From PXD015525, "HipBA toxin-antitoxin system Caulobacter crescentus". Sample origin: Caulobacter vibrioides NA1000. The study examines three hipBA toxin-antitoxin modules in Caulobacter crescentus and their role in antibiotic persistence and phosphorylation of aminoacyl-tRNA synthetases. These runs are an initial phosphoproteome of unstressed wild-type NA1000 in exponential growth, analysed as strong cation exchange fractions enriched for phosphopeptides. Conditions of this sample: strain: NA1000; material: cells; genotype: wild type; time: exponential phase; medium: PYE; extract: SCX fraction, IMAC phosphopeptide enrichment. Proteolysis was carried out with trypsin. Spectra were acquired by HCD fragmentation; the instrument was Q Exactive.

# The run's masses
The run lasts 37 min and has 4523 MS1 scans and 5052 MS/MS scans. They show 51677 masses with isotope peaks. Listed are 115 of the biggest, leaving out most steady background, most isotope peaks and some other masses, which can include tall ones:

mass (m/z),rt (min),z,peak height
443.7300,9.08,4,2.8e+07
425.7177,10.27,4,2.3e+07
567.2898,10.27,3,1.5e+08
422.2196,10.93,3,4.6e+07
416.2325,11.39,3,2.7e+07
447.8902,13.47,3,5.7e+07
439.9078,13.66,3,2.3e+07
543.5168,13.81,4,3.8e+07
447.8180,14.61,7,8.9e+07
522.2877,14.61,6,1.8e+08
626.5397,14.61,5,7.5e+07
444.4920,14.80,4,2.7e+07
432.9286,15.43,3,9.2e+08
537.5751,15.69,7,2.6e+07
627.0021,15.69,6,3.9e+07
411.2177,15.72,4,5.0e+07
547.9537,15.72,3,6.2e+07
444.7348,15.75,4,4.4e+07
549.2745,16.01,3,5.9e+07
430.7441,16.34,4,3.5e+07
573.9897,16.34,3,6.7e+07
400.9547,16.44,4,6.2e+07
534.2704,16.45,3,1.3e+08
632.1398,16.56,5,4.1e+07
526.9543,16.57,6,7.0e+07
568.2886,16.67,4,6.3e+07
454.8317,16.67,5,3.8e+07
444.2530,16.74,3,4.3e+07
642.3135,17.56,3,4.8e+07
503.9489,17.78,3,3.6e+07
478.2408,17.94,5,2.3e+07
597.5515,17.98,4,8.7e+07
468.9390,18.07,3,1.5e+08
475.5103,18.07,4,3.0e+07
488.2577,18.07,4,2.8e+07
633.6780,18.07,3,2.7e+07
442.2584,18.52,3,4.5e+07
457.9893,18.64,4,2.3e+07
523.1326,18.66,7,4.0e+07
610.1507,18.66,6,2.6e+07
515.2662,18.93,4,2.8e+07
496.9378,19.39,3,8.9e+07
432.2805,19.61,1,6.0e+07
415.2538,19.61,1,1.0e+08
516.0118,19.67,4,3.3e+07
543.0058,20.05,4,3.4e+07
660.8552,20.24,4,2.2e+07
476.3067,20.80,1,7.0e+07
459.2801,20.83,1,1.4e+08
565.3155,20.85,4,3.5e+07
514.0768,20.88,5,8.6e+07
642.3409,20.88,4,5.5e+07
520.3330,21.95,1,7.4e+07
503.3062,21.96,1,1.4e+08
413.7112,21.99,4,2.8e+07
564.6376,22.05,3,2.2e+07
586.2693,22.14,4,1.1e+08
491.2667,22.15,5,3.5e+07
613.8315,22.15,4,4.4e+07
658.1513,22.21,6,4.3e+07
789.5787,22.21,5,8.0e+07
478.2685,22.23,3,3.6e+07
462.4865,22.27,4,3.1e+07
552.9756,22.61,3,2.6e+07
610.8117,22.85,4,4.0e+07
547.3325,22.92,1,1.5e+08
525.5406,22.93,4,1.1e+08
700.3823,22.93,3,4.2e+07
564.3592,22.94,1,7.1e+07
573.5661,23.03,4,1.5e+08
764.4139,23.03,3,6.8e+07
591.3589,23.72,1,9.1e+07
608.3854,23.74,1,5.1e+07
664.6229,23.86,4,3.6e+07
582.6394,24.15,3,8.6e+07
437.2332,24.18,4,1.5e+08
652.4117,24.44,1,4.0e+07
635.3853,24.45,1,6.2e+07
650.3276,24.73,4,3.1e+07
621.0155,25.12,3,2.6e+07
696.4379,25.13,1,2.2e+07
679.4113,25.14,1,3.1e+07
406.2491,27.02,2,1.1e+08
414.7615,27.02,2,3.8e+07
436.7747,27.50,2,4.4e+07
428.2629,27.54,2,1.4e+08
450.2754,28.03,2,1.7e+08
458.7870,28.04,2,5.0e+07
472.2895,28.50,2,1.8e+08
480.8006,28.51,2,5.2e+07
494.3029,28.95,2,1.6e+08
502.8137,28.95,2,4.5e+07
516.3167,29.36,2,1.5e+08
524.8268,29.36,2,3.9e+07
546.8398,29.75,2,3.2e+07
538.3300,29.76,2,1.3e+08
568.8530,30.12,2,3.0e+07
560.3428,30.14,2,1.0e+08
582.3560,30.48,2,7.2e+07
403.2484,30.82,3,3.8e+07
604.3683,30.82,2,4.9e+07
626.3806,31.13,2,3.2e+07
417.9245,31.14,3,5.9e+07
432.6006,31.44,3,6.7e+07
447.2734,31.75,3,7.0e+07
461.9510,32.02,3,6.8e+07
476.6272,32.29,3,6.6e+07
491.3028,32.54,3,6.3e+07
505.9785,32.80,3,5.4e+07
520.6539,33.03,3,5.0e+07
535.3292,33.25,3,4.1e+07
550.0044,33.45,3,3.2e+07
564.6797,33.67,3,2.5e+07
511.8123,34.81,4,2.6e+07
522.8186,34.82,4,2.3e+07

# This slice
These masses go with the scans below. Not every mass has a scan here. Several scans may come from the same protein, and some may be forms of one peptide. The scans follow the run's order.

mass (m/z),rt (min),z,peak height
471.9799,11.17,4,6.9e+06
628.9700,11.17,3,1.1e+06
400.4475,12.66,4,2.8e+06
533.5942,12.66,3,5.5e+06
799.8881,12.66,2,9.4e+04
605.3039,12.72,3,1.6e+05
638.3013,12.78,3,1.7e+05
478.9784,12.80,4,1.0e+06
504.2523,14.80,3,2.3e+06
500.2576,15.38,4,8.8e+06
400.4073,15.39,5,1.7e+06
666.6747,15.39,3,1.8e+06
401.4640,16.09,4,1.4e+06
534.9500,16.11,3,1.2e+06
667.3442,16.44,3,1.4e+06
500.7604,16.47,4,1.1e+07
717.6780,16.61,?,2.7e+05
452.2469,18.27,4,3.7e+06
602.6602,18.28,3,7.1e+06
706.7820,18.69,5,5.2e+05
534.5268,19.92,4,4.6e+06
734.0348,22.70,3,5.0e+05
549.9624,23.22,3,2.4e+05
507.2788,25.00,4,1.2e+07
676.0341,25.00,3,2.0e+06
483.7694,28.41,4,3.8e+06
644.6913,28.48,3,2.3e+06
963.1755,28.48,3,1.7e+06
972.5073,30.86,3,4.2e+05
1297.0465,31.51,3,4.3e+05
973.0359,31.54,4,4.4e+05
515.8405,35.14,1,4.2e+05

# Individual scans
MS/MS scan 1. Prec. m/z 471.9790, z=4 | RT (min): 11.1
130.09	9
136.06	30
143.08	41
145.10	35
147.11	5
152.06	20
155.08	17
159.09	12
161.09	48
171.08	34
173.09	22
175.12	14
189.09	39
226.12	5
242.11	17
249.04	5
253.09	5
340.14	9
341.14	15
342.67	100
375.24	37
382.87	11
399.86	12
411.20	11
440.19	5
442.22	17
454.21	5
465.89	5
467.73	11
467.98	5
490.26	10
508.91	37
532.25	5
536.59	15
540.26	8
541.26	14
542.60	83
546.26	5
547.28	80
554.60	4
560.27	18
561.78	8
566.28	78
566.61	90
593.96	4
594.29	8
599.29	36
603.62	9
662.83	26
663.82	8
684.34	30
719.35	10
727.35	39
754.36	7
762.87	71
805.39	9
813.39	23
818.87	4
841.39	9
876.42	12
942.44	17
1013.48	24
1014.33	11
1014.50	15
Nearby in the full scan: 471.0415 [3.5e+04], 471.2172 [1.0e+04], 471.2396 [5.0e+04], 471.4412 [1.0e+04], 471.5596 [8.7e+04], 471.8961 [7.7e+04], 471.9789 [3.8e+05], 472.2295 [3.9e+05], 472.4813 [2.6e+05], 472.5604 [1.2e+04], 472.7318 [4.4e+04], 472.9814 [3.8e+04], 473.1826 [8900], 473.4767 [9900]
Ions assigned: 175.12 is y1 | 375.24 is y3 | 490.26 is y4 | 547.28 is y5 | 684.34 is y6 | 342.67 is y6²⁺ | 411.20 is y7²⁺ | 541.26 is y9²⁺ | 662.83 is y11²⁺ | 442.22 is y11³⁺ | 727.35 is y12²⁺ | 762.87 is y13²⁺ | 508.91 is y13³⁺ | 813.39 is y14²⁺ | 542.60 is y14³⁺ | 566.28 is y15³⁺ | 189.09 is b2 | 465.89 is b13³⁺ | 532.25 is y9-H2O²⁺ | 754.36 is y13-NH3²⁺ | 171.08 is b2-H2O | 242.11 is b3-H2O | 161.09 is a2 | 467.73 is precursor-NH3⁴⁺ | 145.10 is internal TA-CO | 155.08 is internal TA-H2O | 173.09 is internal TA | 467.98 is precursor-NH3⁴⁺ isotope | 566.61 is y15³⁺ isotope
Top candidate: STATAESRPYHHGDLSR
Match probability: 0.99
Protein: TetR-family transcriptional regulator (CCNA_02287, A0A0H3CA16)

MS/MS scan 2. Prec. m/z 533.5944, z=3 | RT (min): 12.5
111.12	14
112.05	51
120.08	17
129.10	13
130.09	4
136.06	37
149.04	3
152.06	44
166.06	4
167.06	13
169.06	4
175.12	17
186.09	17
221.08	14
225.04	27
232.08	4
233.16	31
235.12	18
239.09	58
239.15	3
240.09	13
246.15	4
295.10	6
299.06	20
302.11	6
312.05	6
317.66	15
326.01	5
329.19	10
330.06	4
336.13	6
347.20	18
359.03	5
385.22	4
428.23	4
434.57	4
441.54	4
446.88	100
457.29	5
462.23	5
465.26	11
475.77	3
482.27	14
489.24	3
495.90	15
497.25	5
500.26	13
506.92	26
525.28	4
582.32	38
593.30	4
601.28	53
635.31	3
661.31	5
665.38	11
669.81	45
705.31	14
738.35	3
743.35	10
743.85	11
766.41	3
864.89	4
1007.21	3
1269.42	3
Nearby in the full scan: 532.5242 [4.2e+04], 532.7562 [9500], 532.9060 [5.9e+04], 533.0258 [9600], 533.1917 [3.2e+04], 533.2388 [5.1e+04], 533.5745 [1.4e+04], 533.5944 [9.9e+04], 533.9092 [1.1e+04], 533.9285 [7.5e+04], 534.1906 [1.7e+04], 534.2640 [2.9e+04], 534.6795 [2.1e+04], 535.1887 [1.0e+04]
Ions assigned: 175.12 is y1 | 246.15 is y2 | 347.20 is y3 | 462.23 is y4 | 705.31 is y6 | 601.28 is y11²⁺ | 669.81 is y12²⁺ | 446.88 is y12³⁺ | 743.35 is y13²⁺ | 495.90 is y13³⁺ | 329.19 is y3-H2O | 661.31 is y12-NH3²⁺ | 233.16 is a2 | 120.08 is Imm-F | 743.85 is y13²⁺ isotope
Top candidate: LFHGRAPDQDDTAR
Match probability: 0.99
Protein: MA superfamily peptidase (CCNA_01121, A0A0H3C5N3)

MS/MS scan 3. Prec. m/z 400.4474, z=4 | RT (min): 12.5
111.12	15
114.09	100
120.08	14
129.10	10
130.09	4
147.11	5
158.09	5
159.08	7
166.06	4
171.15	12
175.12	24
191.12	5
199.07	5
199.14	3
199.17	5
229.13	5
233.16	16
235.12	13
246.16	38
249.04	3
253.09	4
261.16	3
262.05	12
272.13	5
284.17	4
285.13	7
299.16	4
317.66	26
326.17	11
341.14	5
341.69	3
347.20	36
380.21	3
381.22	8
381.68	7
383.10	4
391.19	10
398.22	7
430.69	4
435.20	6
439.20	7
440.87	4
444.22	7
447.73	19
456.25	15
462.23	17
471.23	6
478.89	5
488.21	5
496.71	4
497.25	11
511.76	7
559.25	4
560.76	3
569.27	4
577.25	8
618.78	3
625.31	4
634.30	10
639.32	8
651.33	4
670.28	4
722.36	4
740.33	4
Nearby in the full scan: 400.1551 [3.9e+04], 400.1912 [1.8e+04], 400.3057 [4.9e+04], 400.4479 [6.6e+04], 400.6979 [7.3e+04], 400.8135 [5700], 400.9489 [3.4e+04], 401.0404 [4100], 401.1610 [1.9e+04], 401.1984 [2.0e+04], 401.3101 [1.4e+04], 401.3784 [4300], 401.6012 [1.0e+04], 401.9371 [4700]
Same neutral mass as scan 2, at another charge and at about the same time. Shared peaks include that scan's y1, y2, y3 and y4.
Ions assigned: 175.12 is y1 | 246.16 is y2 | 347.20 is y3 | 462.23 is y4 | 577.25 is y5 | 261.16 is b2 | 398.22 is b3 | 341.69 is b6²⁺ | 447.73 is b8²⁺ | 511.76 is b9²⁺ | 569.27 is b10²⁺ | 158.09 is y1-NH3 | 229.13 is y2-NH3 | 444.22 is y4-H2O | 559.25 is y5-H2O | 380.21 is b3-H2O | 560.76 is b10-NH3²⁺ | 233.16 is a2 | 341.14 is internal PDQ | 120.08 is Imm-F
Top candidate: LFHGRAPDQDDTAR
Match probability: 0.99
Protein: MA superfamily peptidase (CCNA_01121, A0A0H3C5N3)

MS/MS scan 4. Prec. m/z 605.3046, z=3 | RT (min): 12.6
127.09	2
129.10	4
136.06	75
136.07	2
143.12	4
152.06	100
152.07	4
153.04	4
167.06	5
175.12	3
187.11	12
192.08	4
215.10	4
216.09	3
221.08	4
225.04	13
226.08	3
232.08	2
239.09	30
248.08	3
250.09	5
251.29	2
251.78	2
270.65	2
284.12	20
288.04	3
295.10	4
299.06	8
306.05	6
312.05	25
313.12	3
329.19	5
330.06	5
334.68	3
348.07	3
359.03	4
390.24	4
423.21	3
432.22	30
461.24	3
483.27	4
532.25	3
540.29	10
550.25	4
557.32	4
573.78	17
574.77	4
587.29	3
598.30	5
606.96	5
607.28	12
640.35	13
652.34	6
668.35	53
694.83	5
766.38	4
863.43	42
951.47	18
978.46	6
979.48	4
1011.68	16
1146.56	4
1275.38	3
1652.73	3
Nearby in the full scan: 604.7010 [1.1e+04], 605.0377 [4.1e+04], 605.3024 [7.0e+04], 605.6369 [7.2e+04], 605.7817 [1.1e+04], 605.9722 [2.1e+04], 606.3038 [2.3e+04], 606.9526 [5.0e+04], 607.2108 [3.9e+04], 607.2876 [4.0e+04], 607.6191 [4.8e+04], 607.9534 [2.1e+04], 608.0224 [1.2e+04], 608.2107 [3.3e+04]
Ions assigned: 390.24 is y3 | 652.34 is y5 | 766.38 is y6 | 863.43 is y7 | 432.22 is y7²⁺ | 978.46 is y8 | 1146.56 is y10 | 573.78 is y10²⁺ | 694.83 is y13²⁺ | 329.19 is b3 | 483.27 is b5 | 540.29 is b6 | 270.65 is b6²⁺ | 668.35 is b7 | 334.68 is b7²⁺ | 951.47 is b10 | 129.10 is y1-H2O | 423.21 is y7-H2O²⁺ | 640.35 is a7 | 284.12 is internal PAD
Top candidate: RTAPGGQPADPNFDRSK
Match probability: 0.99
Protein: Methyltransferase (CCNA_02340, A0A0H3CA74)

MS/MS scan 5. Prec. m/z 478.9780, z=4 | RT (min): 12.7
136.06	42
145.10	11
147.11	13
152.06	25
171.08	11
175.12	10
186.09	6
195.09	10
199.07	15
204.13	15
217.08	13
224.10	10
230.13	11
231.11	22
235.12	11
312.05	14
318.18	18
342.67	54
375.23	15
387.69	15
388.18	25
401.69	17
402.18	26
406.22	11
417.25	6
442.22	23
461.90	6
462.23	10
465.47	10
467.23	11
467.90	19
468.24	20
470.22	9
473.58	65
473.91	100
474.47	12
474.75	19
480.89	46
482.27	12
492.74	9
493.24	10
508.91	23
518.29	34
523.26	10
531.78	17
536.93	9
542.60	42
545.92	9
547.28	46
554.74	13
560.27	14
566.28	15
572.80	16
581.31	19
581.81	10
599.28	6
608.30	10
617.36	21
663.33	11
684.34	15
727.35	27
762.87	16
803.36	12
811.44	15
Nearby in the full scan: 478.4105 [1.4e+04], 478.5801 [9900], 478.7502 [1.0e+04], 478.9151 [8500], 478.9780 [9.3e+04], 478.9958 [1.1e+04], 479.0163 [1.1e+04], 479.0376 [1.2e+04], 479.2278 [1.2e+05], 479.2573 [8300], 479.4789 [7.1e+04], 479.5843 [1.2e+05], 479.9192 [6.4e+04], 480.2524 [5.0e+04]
Relative to scan 1, this peptide measures about 28.00 Da heavier. The peaks in common include that scan's y6, y6²⁺, y11³⁺, y12²⁺, y13²⁺, y13³⁺, y14³⁺ and y15³⁺. Shifted by that mass: scan 1's b2 to 217.08.
Ions assigned: 175.12 is y1 | 375.23 is y3 | 547.28 is y5 | 684.34 is y6 | 342.67 is y6²⁺ | 492.74 is y8²⁺ | 442.22 is y11³⁺ | 727.35 is y12²⁺ | 762.87 is y13²⁺ | 508.91 is y13³⁺ | 542.60 is y14³⁺ | 566.28 is y15³⁺ | 217.08 is b2 | 199.07 is b2-H2O | 474.47 is precursor-H2O⁴⁺ | 493.24 is y8²⁺ isotope
Top candidate: [Formyl]-STATAESRPYHHGDLSR
Match probability: 0.75
Close rivals: ST[Formyl]ATAESRPYHHGDLSR, probability 0.05; S[Formyl]TATAESRPYHHGDLSR, probability 0.05
Protein: TetR-family transcriptional regulator (CCNA_02287, A0A0H3CA16)

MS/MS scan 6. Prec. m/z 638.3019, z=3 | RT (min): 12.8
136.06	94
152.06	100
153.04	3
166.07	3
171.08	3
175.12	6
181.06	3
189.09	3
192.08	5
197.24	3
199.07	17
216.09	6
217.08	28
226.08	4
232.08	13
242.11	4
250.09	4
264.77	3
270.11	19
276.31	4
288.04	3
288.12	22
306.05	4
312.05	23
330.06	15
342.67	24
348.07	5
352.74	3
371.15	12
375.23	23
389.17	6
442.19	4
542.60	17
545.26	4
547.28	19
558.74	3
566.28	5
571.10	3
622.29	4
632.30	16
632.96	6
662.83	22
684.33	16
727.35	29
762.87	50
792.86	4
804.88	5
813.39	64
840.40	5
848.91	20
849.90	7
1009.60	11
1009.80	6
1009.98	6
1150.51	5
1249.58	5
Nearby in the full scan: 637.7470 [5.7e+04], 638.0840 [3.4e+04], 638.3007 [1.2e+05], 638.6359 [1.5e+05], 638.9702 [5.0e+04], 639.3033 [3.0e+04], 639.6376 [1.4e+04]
Relative to scan 1, the neutral mass is about 28.00 Da heavier. Shared peaks include scan 1's y5, y6²⁺, y11²⁺, y12²⁺, y13²⁺, y14²⁺, y14³⁺ and y15³⁺. Moved by the same mass: that scan's b2 to 217.08.
Ions assigned: 175.12 is y1 | 375.23 is y3 | 547.28 is y5 | 342.67 is y6²⁺ | 662.83 is y11²⁺ | 727.35 is y12²⁺ | 762.87 is y13²⁺ | 813.39 is y14²⁺ | 542.60 is y14³⁺ | 848.91 is y15²⁺ | 566.28 is y15³⁺ | 217.08 is b2 | 288.12 is b3 | 389.17 is b4 | 804.88 is y14-NH3²⁺ | 840.40 is y15-NH3²⁺ | 199.07 is b2-H2O | 270.11 is b3-H2O | 371.15 is b4-H2O | 442.19 is b5-H2O | 189.09 is a2 | 632.30 is precursor-H2O³⁺
Top candidate: [Formyl]-STATAESRPYHHGDLSR
Match probability: 0.85
Close rivals: other, probability 0.15
Protein: TetR-family transcriptional regulator (CCNA_02287, A0A0H3CA16)

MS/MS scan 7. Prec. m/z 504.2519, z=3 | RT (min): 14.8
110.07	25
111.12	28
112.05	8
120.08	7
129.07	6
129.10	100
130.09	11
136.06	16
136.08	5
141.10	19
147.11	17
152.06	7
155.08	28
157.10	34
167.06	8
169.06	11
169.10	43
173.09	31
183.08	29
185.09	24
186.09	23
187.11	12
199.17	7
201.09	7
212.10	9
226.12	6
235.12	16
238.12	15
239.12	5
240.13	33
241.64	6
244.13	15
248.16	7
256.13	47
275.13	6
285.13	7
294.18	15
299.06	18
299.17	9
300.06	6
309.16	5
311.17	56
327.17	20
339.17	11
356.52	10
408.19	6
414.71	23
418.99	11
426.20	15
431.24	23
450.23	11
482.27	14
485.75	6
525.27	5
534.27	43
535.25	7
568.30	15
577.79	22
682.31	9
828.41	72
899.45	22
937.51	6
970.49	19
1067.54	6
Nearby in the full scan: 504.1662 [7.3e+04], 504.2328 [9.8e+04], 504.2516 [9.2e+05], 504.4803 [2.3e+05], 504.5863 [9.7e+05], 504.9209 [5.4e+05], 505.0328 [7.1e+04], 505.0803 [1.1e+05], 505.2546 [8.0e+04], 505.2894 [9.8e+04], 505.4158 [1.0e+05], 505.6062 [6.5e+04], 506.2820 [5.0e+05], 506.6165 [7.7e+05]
Ions assigned: 147.11 is y1 | 294.18 is y2 | 431.24 is y3 | 568.30 is y4 | 828.41 is y6 | 414.71 is y6²⁺ | 899.45 is y7 | 450.23 is y7²⁺ | 970.49 is y8 | 485.75 is y8²⁺ | 1067.54 is y9 | 534.27 is y9²⁺ | 577.79 is y10²⁺ | 201.09 is b2 | 129.10 is y1-H2O | 130.09 is y1-NH3 | 183.08 is b2-H2O | 339.17 is b4-H2O | 426.20 is b5-H2O | 173.09 is a2 | 226.12 is internal GVS-H2O | 238.12 is internal SPA-H2O | 240.13 is internal PAA | 244.13 is internal GVS | 256.13 is internal SPA | 327.17 is internal SPAA | 682.31 is internal PYHHF | 110.07 is Imm-H | 120.08 is Imm-F | 136.08 is Imm-Y
Top candidate: EAGVSPAAPYHHFK
Match probability: 0.99
Protein: TetR-family transcriptional regulator (CCNA_02287, A0A0H3CA16)

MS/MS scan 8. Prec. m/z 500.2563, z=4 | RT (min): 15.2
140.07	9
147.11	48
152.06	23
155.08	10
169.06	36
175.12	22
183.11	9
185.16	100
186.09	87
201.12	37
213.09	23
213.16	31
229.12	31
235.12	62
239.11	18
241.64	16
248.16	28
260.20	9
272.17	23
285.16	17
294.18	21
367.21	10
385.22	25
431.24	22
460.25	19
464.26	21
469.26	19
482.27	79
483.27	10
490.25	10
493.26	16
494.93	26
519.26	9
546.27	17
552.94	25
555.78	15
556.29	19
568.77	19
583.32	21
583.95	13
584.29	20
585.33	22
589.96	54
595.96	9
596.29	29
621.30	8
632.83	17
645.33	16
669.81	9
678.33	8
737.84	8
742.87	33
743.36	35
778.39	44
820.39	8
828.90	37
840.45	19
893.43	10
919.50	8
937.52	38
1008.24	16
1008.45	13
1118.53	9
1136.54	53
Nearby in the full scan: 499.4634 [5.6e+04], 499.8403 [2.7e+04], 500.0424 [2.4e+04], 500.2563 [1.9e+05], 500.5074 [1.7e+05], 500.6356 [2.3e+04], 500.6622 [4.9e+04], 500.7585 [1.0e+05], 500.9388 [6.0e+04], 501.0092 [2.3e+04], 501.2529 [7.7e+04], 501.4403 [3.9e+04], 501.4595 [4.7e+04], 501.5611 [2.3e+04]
Ions assigned: 147.11 is y1 | 294.18 is y2 | 431.24 is y3 | 546.27 is y4 | 645.33 is y5 | 1136.54 is y9 | 568.77 is y9²⁺ | 632.83 is y10²⁺ | 742.87 is y12²⁺ | 778.39 is y13²⁺ | 519.26 is y13³⁺ | 828.90 is y14²⁺ | 552.94 is y14³⁺ | 893.43 is y15²⁺ | 595.96 is y15³⁺ | 213.16 is b2 | 1118.53 is y9-H2O | 820.39 is y14-NH3²⁺ | 185.16 is a2 | 743.36 is y12²⁺ isotope
Top candidate: IVETAGYKPQEHVDHFK
Match probability: 0.99
Protein: Nitropropane dioxygenase/trans-enoyl-CoA reductase family (CCNA_03085, A0A0H3CC85)

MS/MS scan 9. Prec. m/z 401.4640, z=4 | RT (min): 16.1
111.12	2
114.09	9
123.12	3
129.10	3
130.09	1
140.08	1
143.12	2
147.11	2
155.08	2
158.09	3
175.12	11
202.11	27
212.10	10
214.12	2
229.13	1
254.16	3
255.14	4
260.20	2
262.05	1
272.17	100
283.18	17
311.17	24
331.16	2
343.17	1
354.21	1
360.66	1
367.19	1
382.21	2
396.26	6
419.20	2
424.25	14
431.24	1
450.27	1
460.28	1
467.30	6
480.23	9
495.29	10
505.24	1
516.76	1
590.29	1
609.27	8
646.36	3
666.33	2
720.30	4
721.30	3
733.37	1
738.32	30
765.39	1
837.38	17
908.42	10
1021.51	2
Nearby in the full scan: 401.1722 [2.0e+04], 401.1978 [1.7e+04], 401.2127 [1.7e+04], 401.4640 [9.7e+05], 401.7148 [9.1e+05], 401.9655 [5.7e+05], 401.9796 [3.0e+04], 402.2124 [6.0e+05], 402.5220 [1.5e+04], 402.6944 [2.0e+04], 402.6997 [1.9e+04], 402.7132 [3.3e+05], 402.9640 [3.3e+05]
Ions assigned: 175.12 is y1 | 272.17 is y2 | 505.24 is y8²⁺ | 590.29 is y10²⁺ | 155.08 is b2 | 212.10 is b3 | 311.17 is b4 | 424.25 is b5 | 495.29 is b6 | 158.09 is y1-NH3 | 254.16 is y2-H2O | 255.14 is y2-NH3 | 283.18 is a4 | 396.26 is a5 | 467.30 is a6 | 214.12 is internal GGV | 343.17 is internal RAD | 480.23 is internal HRAD
Top candidate: PGGVLAVEEHRADPR
Match probability: 0.99
Protein: Methyltransferase (CCNA_02340, A0A0H3CA74)

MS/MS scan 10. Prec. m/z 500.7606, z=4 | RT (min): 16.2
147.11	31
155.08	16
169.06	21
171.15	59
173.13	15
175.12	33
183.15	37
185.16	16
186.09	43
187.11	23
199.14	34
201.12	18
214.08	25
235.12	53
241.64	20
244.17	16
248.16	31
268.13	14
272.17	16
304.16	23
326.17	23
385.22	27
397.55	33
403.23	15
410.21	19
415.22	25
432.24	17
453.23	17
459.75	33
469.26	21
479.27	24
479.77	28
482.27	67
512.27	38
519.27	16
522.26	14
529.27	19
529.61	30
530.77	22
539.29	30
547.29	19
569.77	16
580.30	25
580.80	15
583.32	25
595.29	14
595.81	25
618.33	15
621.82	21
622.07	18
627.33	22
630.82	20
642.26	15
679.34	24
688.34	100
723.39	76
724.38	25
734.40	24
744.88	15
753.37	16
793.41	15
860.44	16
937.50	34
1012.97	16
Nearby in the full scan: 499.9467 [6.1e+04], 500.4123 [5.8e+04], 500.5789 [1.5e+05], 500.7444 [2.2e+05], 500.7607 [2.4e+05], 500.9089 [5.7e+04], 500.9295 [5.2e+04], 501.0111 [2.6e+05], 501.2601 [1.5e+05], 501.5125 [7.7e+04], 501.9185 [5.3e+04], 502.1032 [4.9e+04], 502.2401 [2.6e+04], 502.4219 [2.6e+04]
Ions assigned: 147.11 is y1 | 723.39 is y6 | 860.44 is y7 | 530.77 is y9²⁺ | 580.30 is y10²⁺ | 630.82 is y11²⁺ | 688.34 is y12²⁺ | 744.88 is y13²⁺ | 793.41 is y14²⁺ | 529.27 is y14³⁺ | 199.14 is b2 | 415.22 is b4 | 512.27 is b5 | 201.12 is y2-NH3 | 522.26 is y9-NH3²⁺ | 621.82 is y11-H2O²⁺ | 679.34 is y12-H2O²⁺ | 171.15 is a2 | 326.17 is internal DPI | 529.61 is y14³⁺ isotope
Top candidate: VVTDPIDTVEAHPDRHAK
Match probability: 0.99
Protein: Bifunctional protein PutA (putA, A0A0H3C5Q1)

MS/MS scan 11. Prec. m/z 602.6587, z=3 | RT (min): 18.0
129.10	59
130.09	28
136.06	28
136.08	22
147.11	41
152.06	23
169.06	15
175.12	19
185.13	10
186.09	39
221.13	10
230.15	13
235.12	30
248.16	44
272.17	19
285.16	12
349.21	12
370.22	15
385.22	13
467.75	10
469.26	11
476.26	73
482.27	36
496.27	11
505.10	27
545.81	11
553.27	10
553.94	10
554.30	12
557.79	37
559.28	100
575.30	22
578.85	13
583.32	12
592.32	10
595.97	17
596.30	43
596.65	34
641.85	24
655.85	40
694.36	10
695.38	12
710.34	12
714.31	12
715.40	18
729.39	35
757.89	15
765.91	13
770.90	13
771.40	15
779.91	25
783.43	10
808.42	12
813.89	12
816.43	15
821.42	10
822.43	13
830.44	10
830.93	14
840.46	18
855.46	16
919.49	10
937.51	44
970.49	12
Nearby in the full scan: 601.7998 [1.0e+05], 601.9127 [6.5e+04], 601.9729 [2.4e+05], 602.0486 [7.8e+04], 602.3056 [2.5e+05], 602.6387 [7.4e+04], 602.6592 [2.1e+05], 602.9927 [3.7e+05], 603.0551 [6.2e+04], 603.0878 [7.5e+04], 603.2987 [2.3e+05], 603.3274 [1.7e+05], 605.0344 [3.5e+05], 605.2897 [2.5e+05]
Ions assigned: 147.11 is y1 | 248.16 is y2 | 349.21 is y3 | 496.27 is y4 | 855.46 is y7 | 970.49 is y8 | 370.22 is b7²⁺ | 476.26 is b9²⁺ | 557.79 is b10²⁺ | 655.85 is b12²⁺ | 729.39 is b13²⁺ | 779.91 is b14²⁺ | 830.44 is b15²⁺ | 129.10 is y1-H2O | 130.09 is y1-NH3 | 230.15 is y2-H2O | 816.43 is y15-H2O²⁺ | 467.75 is b9-NH3²⁺ | 770.90 is b14-H2O²⁺ | 771.40 is b14-NH3²⁺ | 136.08 is Imm-Y | 830.93 is b15²⁺ isotope
Top candidate: RAQVAGRPDYPVFTTK
Match probability: 0.99
Protein: Bifunctional protein PutA (putA, A0A0H3C5Q1)

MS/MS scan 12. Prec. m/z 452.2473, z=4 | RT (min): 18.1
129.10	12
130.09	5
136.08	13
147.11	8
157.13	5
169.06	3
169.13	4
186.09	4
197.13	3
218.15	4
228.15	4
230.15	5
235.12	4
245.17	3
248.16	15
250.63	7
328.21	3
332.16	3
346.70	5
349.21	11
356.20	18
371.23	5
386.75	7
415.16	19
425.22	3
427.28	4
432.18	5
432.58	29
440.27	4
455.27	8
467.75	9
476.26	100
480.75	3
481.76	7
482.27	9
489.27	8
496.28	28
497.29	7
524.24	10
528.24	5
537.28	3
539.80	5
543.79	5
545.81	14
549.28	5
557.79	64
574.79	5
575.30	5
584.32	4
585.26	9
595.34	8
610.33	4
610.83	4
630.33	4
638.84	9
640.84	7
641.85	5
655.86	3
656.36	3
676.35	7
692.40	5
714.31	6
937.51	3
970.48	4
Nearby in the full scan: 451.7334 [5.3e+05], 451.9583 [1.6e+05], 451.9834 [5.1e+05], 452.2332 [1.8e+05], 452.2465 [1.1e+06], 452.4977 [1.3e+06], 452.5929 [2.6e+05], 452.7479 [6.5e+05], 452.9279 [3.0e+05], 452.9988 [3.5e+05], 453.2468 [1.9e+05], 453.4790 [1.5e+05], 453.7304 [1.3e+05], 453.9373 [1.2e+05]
Same neutral mass as scan 11, in a different charge state and at about the same time. Shared peaks include scan 11's b9²⁺, b10²⁺, b12²⁺, y1, y2, y3, y4 and y8.
Ions assigned: 147.11 is y1 | 248.16 is y2 | 349.21 is y3 | 496.28 is y4 | 595.34 is y5 | 692.40 is y6 | 346.70 is y6²⁺ | 970.48 is y8 | 640.84 is y11²⁺ | 676.35 is y12²⁺ | 228.15 is b2 | 356.20 is b3 | 455.27 is b4 | 476.26 is b9²⁺ | 557.79 is b10²⁺ | 655.86 is b12²⁺ | 129.10 is y1-H2O | 130.09 is y1-NH3 | 230.15 is y2-H2O | 467.75 is b9-NH3²⁺ | 549.28 is b10-NH3²⁺ | 328.21 is a3 | 427.28 is a4 | 169.13 is internal PV-CO | 197.13 is internal PV | 136.08 is Imm-Y | 656.36 is b12²⁺ isotope
Top candidate: RAQVAGRPDYPVFTTK
Match probability: 0.99
Protein: Bifunctional protein PutA (putA, A0A0H3C5Q1)

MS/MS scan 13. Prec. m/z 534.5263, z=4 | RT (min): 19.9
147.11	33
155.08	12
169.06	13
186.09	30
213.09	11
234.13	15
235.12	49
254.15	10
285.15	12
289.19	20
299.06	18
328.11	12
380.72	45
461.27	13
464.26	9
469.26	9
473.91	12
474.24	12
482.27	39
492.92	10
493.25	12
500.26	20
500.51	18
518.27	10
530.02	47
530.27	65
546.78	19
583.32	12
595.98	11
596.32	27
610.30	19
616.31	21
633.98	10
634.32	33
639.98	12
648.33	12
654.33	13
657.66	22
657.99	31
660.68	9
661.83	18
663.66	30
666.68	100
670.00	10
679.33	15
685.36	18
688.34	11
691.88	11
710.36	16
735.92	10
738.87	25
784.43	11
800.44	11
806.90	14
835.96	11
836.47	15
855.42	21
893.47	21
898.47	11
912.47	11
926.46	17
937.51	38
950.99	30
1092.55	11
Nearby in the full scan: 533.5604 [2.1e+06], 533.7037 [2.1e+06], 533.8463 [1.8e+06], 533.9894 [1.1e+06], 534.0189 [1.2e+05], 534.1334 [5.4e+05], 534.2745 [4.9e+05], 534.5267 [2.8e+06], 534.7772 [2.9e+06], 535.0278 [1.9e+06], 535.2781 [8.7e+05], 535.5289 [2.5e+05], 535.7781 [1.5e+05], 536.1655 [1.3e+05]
Ions assigned: 147.11 is y1 | 289.19 is y3 | 380.72 is y7²⁺ | 254.15 is y7³⁺ | 735.92 is y14²⁺ | 800.44 is y15²⁺ | 835.96 is y16²⁺ | 893.47 is y17²⁺ | 595.98 is y17³⁺ | 950.99 is y18²⁺ | 634.32 is y18³⁺ | 666.68 is y19³⁺ | 500.26 is y19⁴⁺ | 235.12 is b2 | 688.34 is b13²⁺ | 616.31 is b17³⁺ | 639.98 is b18³⁺ | 663.66 is b19³⁺ | 679.33 is b13-H2O²⁺ | 530.02 is precursor-H2O⁴⁺ | 530.27 is precursor-NH3⁴⁺ | 213.09 is internal PD | 328.11 is internal PDD | 500.51 is y19⁴⁺ isotope | 836.47 is y16²⁺ isotope
Top candidate: HPDDAEALRLAGESRLDAAK
Match probability: 0.99
Protein: MA superfamily peptidase (CCNA_01121, A0A0H3C5N3)

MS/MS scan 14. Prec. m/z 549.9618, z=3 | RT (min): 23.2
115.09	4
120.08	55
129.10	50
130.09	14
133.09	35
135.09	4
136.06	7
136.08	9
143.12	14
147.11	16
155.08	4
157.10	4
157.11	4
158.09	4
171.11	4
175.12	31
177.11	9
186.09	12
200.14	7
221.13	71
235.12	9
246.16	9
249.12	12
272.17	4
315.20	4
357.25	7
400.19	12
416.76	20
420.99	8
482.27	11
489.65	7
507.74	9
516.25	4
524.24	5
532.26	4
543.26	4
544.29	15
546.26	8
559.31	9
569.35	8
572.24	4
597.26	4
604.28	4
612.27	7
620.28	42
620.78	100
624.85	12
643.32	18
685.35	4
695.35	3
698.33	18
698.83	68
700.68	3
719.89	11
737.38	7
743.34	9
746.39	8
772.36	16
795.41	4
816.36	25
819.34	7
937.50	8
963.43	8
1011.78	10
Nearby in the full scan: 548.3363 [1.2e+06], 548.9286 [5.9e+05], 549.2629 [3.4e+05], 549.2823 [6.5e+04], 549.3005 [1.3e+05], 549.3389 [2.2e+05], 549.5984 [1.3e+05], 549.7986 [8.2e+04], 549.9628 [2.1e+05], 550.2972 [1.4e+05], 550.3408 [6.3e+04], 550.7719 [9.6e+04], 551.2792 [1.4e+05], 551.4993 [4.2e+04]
Ions assigned: 175.12 is y1 | 416.76 is y7²⁺ | 624.85 is y11²⁺ | 746.39 is y13²⁺ | 400.19 is b3 | 604.28 is b5 | 816.36 is b7 | 963.43 is b8 | 737.38 is b13²⁺ | 157.11 is y1-H2O | 158.09 is y1-NH3 | 569.35 is y5-NH3 | 544.29 is precursor-NH3³⁺ | 120.08 is Imm-F
Top candidate: RQDFGPDFVALARR
Match probability: 0.90
Protein: Uncharacterized protein (CCNA_01929, A0A0H3C938)

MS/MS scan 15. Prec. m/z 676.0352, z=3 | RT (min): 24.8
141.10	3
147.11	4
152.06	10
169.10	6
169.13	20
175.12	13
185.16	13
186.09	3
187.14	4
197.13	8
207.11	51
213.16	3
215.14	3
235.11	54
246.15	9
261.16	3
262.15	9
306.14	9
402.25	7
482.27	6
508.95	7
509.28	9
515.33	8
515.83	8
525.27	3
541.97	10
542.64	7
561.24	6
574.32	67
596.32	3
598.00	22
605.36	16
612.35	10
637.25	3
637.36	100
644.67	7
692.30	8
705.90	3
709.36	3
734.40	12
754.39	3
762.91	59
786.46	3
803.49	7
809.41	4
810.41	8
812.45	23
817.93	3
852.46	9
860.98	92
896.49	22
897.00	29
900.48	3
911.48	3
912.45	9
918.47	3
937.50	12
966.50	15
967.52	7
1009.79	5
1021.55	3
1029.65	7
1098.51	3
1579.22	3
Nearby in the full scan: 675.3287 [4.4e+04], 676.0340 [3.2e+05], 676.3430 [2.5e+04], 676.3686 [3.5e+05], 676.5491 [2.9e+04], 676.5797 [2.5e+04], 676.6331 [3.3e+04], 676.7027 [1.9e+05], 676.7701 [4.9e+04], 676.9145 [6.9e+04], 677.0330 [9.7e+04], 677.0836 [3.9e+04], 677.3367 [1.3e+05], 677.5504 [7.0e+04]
Ions assigned: 175.12 is y1 | 803.49 is y6 | 402.25 is y6²⁺ | 1029.65 is y8 | 515.33 is y8²⁺ | 637.36 is y10²⁺ | 705.90 is y11²⁺ | 734.40 is y12²⁺ | 762.91 is y13²⁺ | 812.45 is y14²⁺ | 860.98 is y15²⁺ | 574.32 is y15³⁺ | 896.49 is y16²⁺ | 598.00 is y16³⁺ | 235.11 is b2 | 306.14 is b3 | 786.46 is y6-NH3 | 852.46 is y15-NH3²⁺ | 207.11 is a2 | 141.10 is internal AP-CO | 169.10 is internal AP | 169.13 is internal PV-CO | 185.16 is internal LV-CO | 197.13 is internal PV | 213.16 is internal LV | 515.83 is y8²⁺ isotope | 897.00 is y16²⁺ isotope
Top candidate: AYAPVGGHEDLLPYLVRR
Match probability: 0.99
Protein: Bifunctional protein PutA (putA, A0A0H3C5Q1)

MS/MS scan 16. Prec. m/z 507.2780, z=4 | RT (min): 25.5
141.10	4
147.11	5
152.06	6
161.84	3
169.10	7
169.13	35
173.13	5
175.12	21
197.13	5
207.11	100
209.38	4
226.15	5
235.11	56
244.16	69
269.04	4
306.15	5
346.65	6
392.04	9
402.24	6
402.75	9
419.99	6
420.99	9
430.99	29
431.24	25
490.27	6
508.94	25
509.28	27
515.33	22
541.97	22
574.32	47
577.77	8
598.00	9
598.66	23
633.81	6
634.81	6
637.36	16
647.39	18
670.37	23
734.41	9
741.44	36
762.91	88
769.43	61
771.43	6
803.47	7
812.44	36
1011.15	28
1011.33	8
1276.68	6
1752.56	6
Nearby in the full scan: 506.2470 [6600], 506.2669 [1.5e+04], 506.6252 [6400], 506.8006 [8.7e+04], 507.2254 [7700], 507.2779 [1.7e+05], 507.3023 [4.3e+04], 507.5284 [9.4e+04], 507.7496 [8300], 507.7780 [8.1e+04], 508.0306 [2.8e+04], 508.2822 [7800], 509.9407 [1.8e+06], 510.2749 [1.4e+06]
Same neutral mass as scan 15, at another charge. The peaks in common include that scan's y6²⁺, y8²⁺, y10²⁺, y12²⁺, y13²⁺, y14²⁺, y15³⁺ and y16³⁺.
Ions assigned: 175.12 is y1 | 402.24 is y6²⁺ | 515.33 is y8²⁺ | 637.36 is y10²⁺ | 734.41 is y12²⁺ | 762.91 is y13²⁺ | 508.94 is y13³⁺ | 812.44 is y14²⁺ | 541.97 is y14³⁺ | 574.32 is y15³⁺ | 430.99 is y15⁴⁺ | 598.00 is y16³⁺ | 235.11 is b2 | 306.15 is b3 | 207.11 is a2 | 141.10 is internal AP-CO | 169.10 is internal AP | 169.13 is internal PV-CO | 197.13 is internal PV | 431.24 is y15⁴⁺ isotope | 509.28 is y13³⁺ isotope
Top candidate: AYAPVGGHEDLLPYLVRR
Match probability: 0.99
Protein: Bifunctional protein PutA (putA, A0A0H3C5Q1)

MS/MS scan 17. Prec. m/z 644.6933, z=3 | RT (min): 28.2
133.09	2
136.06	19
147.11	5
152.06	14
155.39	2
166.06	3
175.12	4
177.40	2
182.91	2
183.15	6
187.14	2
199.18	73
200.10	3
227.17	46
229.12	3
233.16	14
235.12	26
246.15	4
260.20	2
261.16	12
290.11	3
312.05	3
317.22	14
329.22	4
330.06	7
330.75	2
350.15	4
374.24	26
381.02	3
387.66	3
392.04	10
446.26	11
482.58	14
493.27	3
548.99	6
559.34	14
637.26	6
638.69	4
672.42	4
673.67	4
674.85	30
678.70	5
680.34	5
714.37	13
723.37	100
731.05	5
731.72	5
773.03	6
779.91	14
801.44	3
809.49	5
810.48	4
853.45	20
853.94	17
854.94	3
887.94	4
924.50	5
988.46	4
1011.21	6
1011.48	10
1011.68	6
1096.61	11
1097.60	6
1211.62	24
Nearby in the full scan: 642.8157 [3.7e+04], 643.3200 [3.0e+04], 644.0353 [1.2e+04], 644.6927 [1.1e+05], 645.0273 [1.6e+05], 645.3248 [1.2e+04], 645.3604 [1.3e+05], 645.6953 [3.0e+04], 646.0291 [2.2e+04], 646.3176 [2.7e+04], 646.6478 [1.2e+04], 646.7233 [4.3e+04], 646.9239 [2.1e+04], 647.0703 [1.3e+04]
Ions assigned: 147.11 is y1 | 260.20 is y2 | 317.22 is y3 | 446.26 is y4 | 559.34 is y5 | 672.42 is y6 | 809.49 is y7 | 924.50 is y8 | 1096.61 is y10 | 1211.62 is y11 | 674.85 is y12²⁺ | 723.37 is y13²⁺ | 779.91 is y14²⁺ | 853.45 is y15²⁺ | 227.17 is b2 | 374.24 is b3 | 714.37 is y13-H2O²⁺ | 199.18 is a2 | 638.69 is precursor-H2O³⁺ | 233.16 is internal LF-CO | 235.12 is internal PH | 261.16 is internal LF | 350.15 is internal PHD | 493.27 is internal HIIE | 637.26 is internal PHDTAD
Top candidate: LLFLPHDTADHIIEGLK
Match probability: 0.99
Protein: Bifunctional protein PutA (putA, A0A0H3C5Q1)

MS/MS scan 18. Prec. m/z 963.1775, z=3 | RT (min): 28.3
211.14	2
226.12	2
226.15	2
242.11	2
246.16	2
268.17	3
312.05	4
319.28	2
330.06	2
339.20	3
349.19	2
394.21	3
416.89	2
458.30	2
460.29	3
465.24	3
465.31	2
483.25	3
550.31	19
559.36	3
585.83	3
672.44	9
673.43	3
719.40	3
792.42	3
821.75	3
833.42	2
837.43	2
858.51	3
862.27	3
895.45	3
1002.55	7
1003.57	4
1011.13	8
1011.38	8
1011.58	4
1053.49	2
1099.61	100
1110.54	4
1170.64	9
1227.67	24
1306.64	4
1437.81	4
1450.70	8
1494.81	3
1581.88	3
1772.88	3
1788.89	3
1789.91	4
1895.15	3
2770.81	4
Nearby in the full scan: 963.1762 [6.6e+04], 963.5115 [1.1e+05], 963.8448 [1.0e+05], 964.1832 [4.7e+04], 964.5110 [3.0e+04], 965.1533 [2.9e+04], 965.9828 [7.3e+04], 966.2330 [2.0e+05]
Ions assigned: 246.16 is y2 | 460.29 is y4 | 559.36 is y5 | 672.44 is y6 | 858.51 is y8 | 1002.55 is y10 | 1099.61 is y11 | 550.31 is y11²⁺ | 1170.64 is y12 | 585.83 is y12²⁺ | 1227.67 is y13 | 1437.81 is y15 | 719.40 is y15²⁺ | 1494.81 is y16 | 1581.88 is y17 | 349.19 is b3 | 792.42 is b7 | 1110.54 is b10 | 1306.64 is b12 | 1450.70 is b14 | 1788.89 is b18 | 211.14 is internal PL | 226.12 is internal PQ | 226.15 is internal KP | 242.11 is internal SGP | 268.17 is internal GPL | 339.20 is internal PLGA | 1789.91 is b18 isotope
Top candidate: YGKPQFANFGPVSGPLGAPGSADIVLTAR
Match probability: 0.99
Protein: Methyltransferase (CCNA_02340, A0A0H3CA74)

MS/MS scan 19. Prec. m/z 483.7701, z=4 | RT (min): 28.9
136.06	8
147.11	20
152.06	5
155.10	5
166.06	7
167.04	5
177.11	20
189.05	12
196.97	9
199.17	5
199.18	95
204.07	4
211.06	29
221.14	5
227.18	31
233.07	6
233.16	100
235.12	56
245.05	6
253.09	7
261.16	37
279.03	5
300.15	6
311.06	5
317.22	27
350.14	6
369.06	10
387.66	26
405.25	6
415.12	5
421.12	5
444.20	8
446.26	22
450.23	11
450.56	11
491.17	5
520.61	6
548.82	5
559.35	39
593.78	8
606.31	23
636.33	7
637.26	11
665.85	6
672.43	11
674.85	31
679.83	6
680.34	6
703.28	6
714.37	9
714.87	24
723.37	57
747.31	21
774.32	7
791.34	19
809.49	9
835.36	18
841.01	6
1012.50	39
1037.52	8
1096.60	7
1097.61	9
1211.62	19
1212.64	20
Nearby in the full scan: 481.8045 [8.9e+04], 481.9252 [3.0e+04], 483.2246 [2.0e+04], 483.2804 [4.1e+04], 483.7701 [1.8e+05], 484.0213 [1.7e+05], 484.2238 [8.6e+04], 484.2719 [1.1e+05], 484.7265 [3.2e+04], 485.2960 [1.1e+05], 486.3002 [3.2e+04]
Same neutral mass as scan 17, in a different charge state. Recurring here: scan 17's y4, y5, y6, y7, y10, y11, y12²⁺ and y13²⁺.
Ions assigned: 147.11 is y1 | 317.22 is y3 | 446.26 is y4 | 559.35 is y5 | 672.43 is y6 | 809.49 is y7 | 405.25 is y7²⁺ | 1096.60 is y10 | 1211.62 is y11 | 606.31 is y11²⁺ | 674.85 is y12²⁺ | 450.23 is y12³⁺ | 723.37 is y13²⁺ | 227.18 is b2 | 665.85 is y12-H2O²⁺ | 714.37 is y13-H2O²⁺ | 714.87 is y13-NH3²⁺ | 199.18 is a2 | 233.16 is internal LF-CO | 235.12 is internal PH | 253.09 is internal HD | 261.16 is internal LF | 300.15 is internal IEG | 350.14 is internal PHD | 637.26 is internal PHDTAD
Top candidate: LLFLPHDTADHIIEGLK
Match probability: 0.99
Protein: Bifunctional protein PutA (putA, A0A0H3C5Q1)

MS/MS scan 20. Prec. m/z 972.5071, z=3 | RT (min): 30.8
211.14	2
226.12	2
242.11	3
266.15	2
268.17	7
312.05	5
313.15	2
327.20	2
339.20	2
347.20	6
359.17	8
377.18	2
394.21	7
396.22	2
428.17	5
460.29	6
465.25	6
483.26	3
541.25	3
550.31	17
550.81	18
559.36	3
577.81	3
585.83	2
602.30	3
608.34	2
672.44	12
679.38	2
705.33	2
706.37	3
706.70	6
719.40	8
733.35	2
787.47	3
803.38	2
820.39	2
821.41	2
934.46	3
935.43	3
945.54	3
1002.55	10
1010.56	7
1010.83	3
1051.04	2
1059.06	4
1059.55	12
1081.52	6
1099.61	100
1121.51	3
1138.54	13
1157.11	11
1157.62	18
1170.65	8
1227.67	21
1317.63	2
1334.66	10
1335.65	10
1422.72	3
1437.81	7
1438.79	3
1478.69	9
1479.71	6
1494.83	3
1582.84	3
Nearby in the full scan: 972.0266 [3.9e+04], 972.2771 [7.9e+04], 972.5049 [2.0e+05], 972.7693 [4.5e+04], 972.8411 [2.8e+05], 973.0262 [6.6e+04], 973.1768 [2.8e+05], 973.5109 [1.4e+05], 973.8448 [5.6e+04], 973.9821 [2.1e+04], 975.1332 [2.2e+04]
Against scan 18, this peptide measures about 27.99 Da heavier. The peaks in common include scan 18's y11, y11²⁺, y12, y12²⁺, y13, y15, y15²⁺ and y16. Shifted by that mass: scan 18's b3 to 377.18, b7 to 820.39, b10 to 1138.54, b12 to 1334.66, b14 to 1478.69.
Ions assigned: 347.20 is y3 | 460.29 is y4 | 559.36 is y5 | 672.44 is y6 | 787.47 is y7 | 945.54 is y9 | 1002.55 is y10 | 1099.61 is y11 | 550.31 is y11²⁺ | 1170.65 is y12 | 585.83 is y12²⁺ | 1227.67 is y13 | 1437.81 is y15 | 719.40 is y15²⁺ | 1494.83 is y16 | 1157.62 is y24²⁺ | 377.18 is b3 | 602.30 is b5 | 820.39 is b7 | 934.46 is b8 | 1081.52 is b9 | 541.25 is b9²⁺ | 1138.54 is b10 | 1334.66 is b12 | 1478.69 is b14 | 359.17 is b3-H2O | 803.38 is b7-NH3 | 1121.51 is b10-NH3 | 1317.63 is b12-NH3 | 211.14 is internal PL | 226.12 is internal PQ | 242.11 is internal SGP | 268.17 is internal GPL | 313.15 is internal APGS | 339.20 is internal PLGA | 705.33 is internal PQFANF | 550.81 is y11²⁺ isotope
Top candidate: [Formyl]-YGKPQFANFGPVSGPLGAPGSADIVLTAR
Match probability: 0.85
Close rivals: other, probability 0.15
Protein: Methyltransferase (CCNA_02340, A0A0H3CA74)

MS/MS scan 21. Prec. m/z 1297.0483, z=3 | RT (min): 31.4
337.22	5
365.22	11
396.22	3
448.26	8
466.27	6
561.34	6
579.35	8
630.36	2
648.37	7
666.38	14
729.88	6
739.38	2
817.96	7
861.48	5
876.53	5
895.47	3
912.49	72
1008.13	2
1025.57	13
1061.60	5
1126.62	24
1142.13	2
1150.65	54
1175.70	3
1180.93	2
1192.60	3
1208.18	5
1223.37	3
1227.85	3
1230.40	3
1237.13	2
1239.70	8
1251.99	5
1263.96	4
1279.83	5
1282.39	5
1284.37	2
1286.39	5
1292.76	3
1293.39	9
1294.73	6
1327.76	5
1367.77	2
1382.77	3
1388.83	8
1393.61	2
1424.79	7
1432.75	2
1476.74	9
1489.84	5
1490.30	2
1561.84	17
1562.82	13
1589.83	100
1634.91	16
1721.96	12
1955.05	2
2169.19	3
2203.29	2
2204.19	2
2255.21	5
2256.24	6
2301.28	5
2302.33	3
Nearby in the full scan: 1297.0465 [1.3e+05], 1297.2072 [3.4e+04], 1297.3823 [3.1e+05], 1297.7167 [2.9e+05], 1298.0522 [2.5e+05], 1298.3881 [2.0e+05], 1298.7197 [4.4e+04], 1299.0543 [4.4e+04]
Ions assigned: 630.36 is y7 | 912.49 is y10 | 1025.57 is y11 | 1126.62 is y12 | 1239.70 is y13 | 1367.77 is y14 | 1424.79 is y15 | 1634.91 is y17 | 817.96 is y17²⁺ | 1721.96 is y18 | 861.48 is y18²⁺ | 1150.65 is y24²⁺ | 1476.74 is b14 | 1589.83 is b15 | 2255.21 is b22 | 895.47 is y10-NH3 | 1142.13 is y24-NH3²⁺ | 729.88 is b14-H2O²⁺ | 1561.84 is a15 | 365.22 is internal IPPG | 396.22 is internal PIGQ | 466.27 is internal PPGIT | 579.35 is internal PPGITI
Top candidate: FDFTGIPRPTTATAIPPGITISPIGQITLPANGNGGVVK
Match probability: 0.90
Protein: TonB-dependent receptor (CCNA_01830, A0A0H3CAE7)

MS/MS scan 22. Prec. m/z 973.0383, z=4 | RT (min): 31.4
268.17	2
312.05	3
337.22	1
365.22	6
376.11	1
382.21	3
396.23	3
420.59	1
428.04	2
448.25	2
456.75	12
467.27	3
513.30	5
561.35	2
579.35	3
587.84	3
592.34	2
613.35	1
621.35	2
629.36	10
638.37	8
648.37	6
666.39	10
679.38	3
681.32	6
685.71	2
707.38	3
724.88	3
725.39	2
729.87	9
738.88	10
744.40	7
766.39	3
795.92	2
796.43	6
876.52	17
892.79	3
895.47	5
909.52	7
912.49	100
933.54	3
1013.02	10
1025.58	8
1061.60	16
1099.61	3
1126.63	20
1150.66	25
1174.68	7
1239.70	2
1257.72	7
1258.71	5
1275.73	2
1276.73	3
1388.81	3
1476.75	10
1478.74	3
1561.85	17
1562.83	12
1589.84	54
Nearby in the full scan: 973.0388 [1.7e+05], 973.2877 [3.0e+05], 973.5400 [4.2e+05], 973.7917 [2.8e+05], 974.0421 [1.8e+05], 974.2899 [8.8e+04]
The same neutral mass as scan 21, at another charge and at about the same time. Recurring here: that scan's b14, b15, y10, y11, y12, y13 and y24²⁺.
Ions assigned: 744.40 is y8 | 912.49 is y10 | 456.75 is y10²⁺ | 1025.58 is y11 | 513.30 is y11²⁺ | 1126.63 is y12 | 1239.70 is y13 | 1150.66 is y24²⁺ | 681.32 is b6 | 1476.75 is b14 | 738.88 is b14²⁺ | 1589.84 is b15 | 895.47 is y10-NH3 | 909.52 is y19-NH3²⁺ | 729.87 is b14-H2O²⁺ | 1561.85 is a15 | 268.17 is internal GIP | 365.22 is internal IPPG | 396.23 is internal PIGQ | 579.35 is internal PPGITI
Top candidate: FDFTGIPRPTTATAIPPGITISPIGQITLPANGNGGVVK
Match probability: 0.60
Close rivals: other, probability 0.40
Protein: TonB-dependent receptor (CCNA_01830, A0A0H3CAE7), if the peptide is right

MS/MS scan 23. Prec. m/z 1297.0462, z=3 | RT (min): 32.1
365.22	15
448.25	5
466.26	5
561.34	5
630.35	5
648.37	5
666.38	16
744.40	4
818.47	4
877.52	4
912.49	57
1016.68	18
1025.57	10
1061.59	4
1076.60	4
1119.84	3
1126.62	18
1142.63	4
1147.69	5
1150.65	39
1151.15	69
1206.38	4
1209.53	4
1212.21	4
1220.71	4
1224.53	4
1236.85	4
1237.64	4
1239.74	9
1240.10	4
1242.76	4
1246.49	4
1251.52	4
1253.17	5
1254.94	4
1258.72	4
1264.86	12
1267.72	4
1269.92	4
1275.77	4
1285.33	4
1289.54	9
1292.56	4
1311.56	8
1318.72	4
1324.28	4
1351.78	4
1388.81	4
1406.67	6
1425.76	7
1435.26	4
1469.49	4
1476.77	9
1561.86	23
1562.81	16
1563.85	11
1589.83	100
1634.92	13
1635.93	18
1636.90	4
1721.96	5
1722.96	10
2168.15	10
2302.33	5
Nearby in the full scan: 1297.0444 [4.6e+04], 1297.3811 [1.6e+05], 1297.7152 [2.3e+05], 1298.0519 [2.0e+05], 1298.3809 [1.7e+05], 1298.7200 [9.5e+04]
The same precursor as scan 21. The peaks in common include that scan's b15, y7, y10, y11, y12, y17, y18 and y24²⁺.
Ions assigned: 630.35 is y7 | 744.40 is y8 | 912.49 is y10 | 1025.57 is y11 | 1126.62 is y12 | 1634.92 is y17 | 1721.96 is y18 | 1150.65 is y24²⁺ | 1476.77 is b14 | 1589.83 is b15 | 2168.15 is b21 | 1253.17 is b25-NH3²⁺ | 365.22 is internal IPPG | 466.26 is internal PPGIT | 1151.15 is y24²⁺ isotope | 1635.93 is y17 isotope | 1722.96 is y18 isotope
Top candidate: FDFTGIPRPTTATAIPPGITISPIGQITLPANGNGGVVK
Match probability: 0.60
Close rivals: other, probability 0.40
Protein: TonB-dependent receptor (CCNA_01830, A0A0H3CAE7), if the peptide is right

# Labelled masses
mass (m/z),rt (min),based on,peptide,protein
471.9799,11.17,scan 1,STATAESRPYHHGDLSR,TetR-family transcriptional regulator (A0A0H3CA16)
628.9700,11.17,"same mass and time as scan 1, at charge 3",STATAESRPYHHGDLSR,TetR-family transcriptional regulator (A0A0H3CA16)
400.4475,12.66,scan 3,LFHGRAPDQDDTAR,MA superfamily peptidase (A0A0H3C5N3)
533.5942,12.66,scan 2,LFHGRAPDQDDTAR,MA superfamily peptidase (A0A0H3C5N3)
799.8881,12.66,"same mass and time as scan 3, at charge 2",LFHGRAPDQDDTAR,MA superfamily peptidase (A0A0H3C5N3)
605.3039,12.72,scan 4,RTAPGGQPADPNFDRSK,Methyltransferase (A0A0H3CA74)
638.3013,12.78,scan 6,[Formyl]-STATAESRPYHHGDLSR,TetR-family transcriptional regulator (A0A0H3CA16)
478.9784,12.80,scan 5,[Formyl]-STATAESRPYHHGDLSR (site uncertain),TetR-family transcriptional regulator (A0A0H3CA16)
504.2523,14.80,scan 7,EAGVSPAAPYHHFK,TetR-family transcriptional regulator (A0A0H3CA16)
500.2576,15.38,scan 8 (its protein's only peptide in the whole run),IVETAGYKPQEHVDHFK,Nitropropane dioxygenase/trans-enoyl-CoA reductase family (A0A0H3CC85) (rests on one peptide)
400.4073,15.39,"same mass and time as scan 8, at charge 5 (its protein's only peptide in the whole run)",IVETAGYKPQEHVDHFK,Nitropropane dioxygenase/trans-enoyl-CoA reductase family (A0A0H3CC85) (rests on one peptide)
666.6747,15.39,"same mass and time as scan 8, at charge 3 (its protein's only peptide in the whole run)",IVETAGYKPQEHVDHFK,Nitropropane dioxygenase/trans-enoyl-CoA reductase family (A0A0H3CC85) (rests on one peptide)
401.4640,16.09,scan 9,PGGVLAVEEHRADPR,Methyltransferase (A0A0H3CA74)
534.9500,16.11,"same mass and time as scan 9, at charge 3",PGGVLAVEEHRADPR,Methyltransferase (A0A0H3CA74)
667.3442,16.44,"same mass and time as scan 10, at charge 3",VVTDPIDTVEAHPDRHAK,putA
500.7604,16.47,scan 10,VVTDPIDTVEAHPDRHAK,putA
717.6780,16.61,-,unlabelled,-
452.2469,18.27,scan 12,RAQVAGRPDYPVFTTK,putA
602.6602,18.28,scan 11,RAQVAGRPDYPVFTTK,putA
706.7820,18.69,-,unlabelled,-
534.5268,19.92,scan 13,HPDDAEALRLAGESRLDAAK,MA superfamily peptidase (A0A0H3C5N3)
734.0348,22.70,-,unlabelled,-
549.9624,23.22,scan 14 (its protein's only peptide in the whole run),RQDFGPDFVALARR,Uncharacterized protein (A0A0H3C938) (rests on one peptide)
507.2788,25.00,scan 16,AYAPVGGHEDLLPYLVRR,putA
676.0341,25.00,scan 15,AYAPVGGHEDLLPYLVRR,putA
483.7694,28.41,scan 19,LLFLPHDTADHIIEGLK,putA
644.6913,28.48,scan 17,LLFLPHDTADHIIEGLK,putA
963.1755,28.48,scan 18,YGKPQFANFGPVSGPLGAPGSADIVLTAR,Methyltransferase (A0A0H3CA74)
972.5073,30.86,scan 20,[Formyl]-YGKPQFANFGPVSGPLGAPGSADIVLTAR,Methyltransferase (A0A0H3CA74)
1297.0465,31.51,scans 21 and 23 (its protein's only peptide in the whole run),FDFTGIPRPTTATAIPPGITISPIGQITLPANGNGGVVK,TonB-dependent receptor (A0A0H3CAE7) (rests on one peptide)
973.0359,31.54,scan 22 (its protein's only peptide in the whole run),FDFTGIPRPTTATAIPPGITISPIGQITLPANGNGGVVK (uncertain),"TonB-dependent receptor (A0A0H3CAE7), if the peptide is right (rests on one peptide)"
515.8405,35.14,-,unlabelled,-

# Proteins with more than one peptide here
- Scans 1, 5, 6 and 7: 2 peptides of TetR-family transcriptional regulator (CCNA_02287, A0A0H3CA16). These scans cover residues 2-18 and 44-57 of its 209 residues.
- Scans 2, 3 and 13: 2 peptides of MA superfamily peptidase (CCNA_01121, A0A0H3C5N3). These scans cover residues 69-82 and 363-382 of its 504 residues.
- Scans 4, 9, 18 and 20: 3 peptides of Methyltransferase (CCNA_02340, A0A0H3CA74). These scans cover residues 124-152, 177-191 and 246-262 of its 280 residues.
- Scans 10, 11, 12, 15, 16, 17 and 19: 4 peptides of Bifunctional protein PutA (putA, A0A0H3C5Q1). These scans cover residues 352-367, 441-458, 482-499 and 828-844 of its 1029 residues.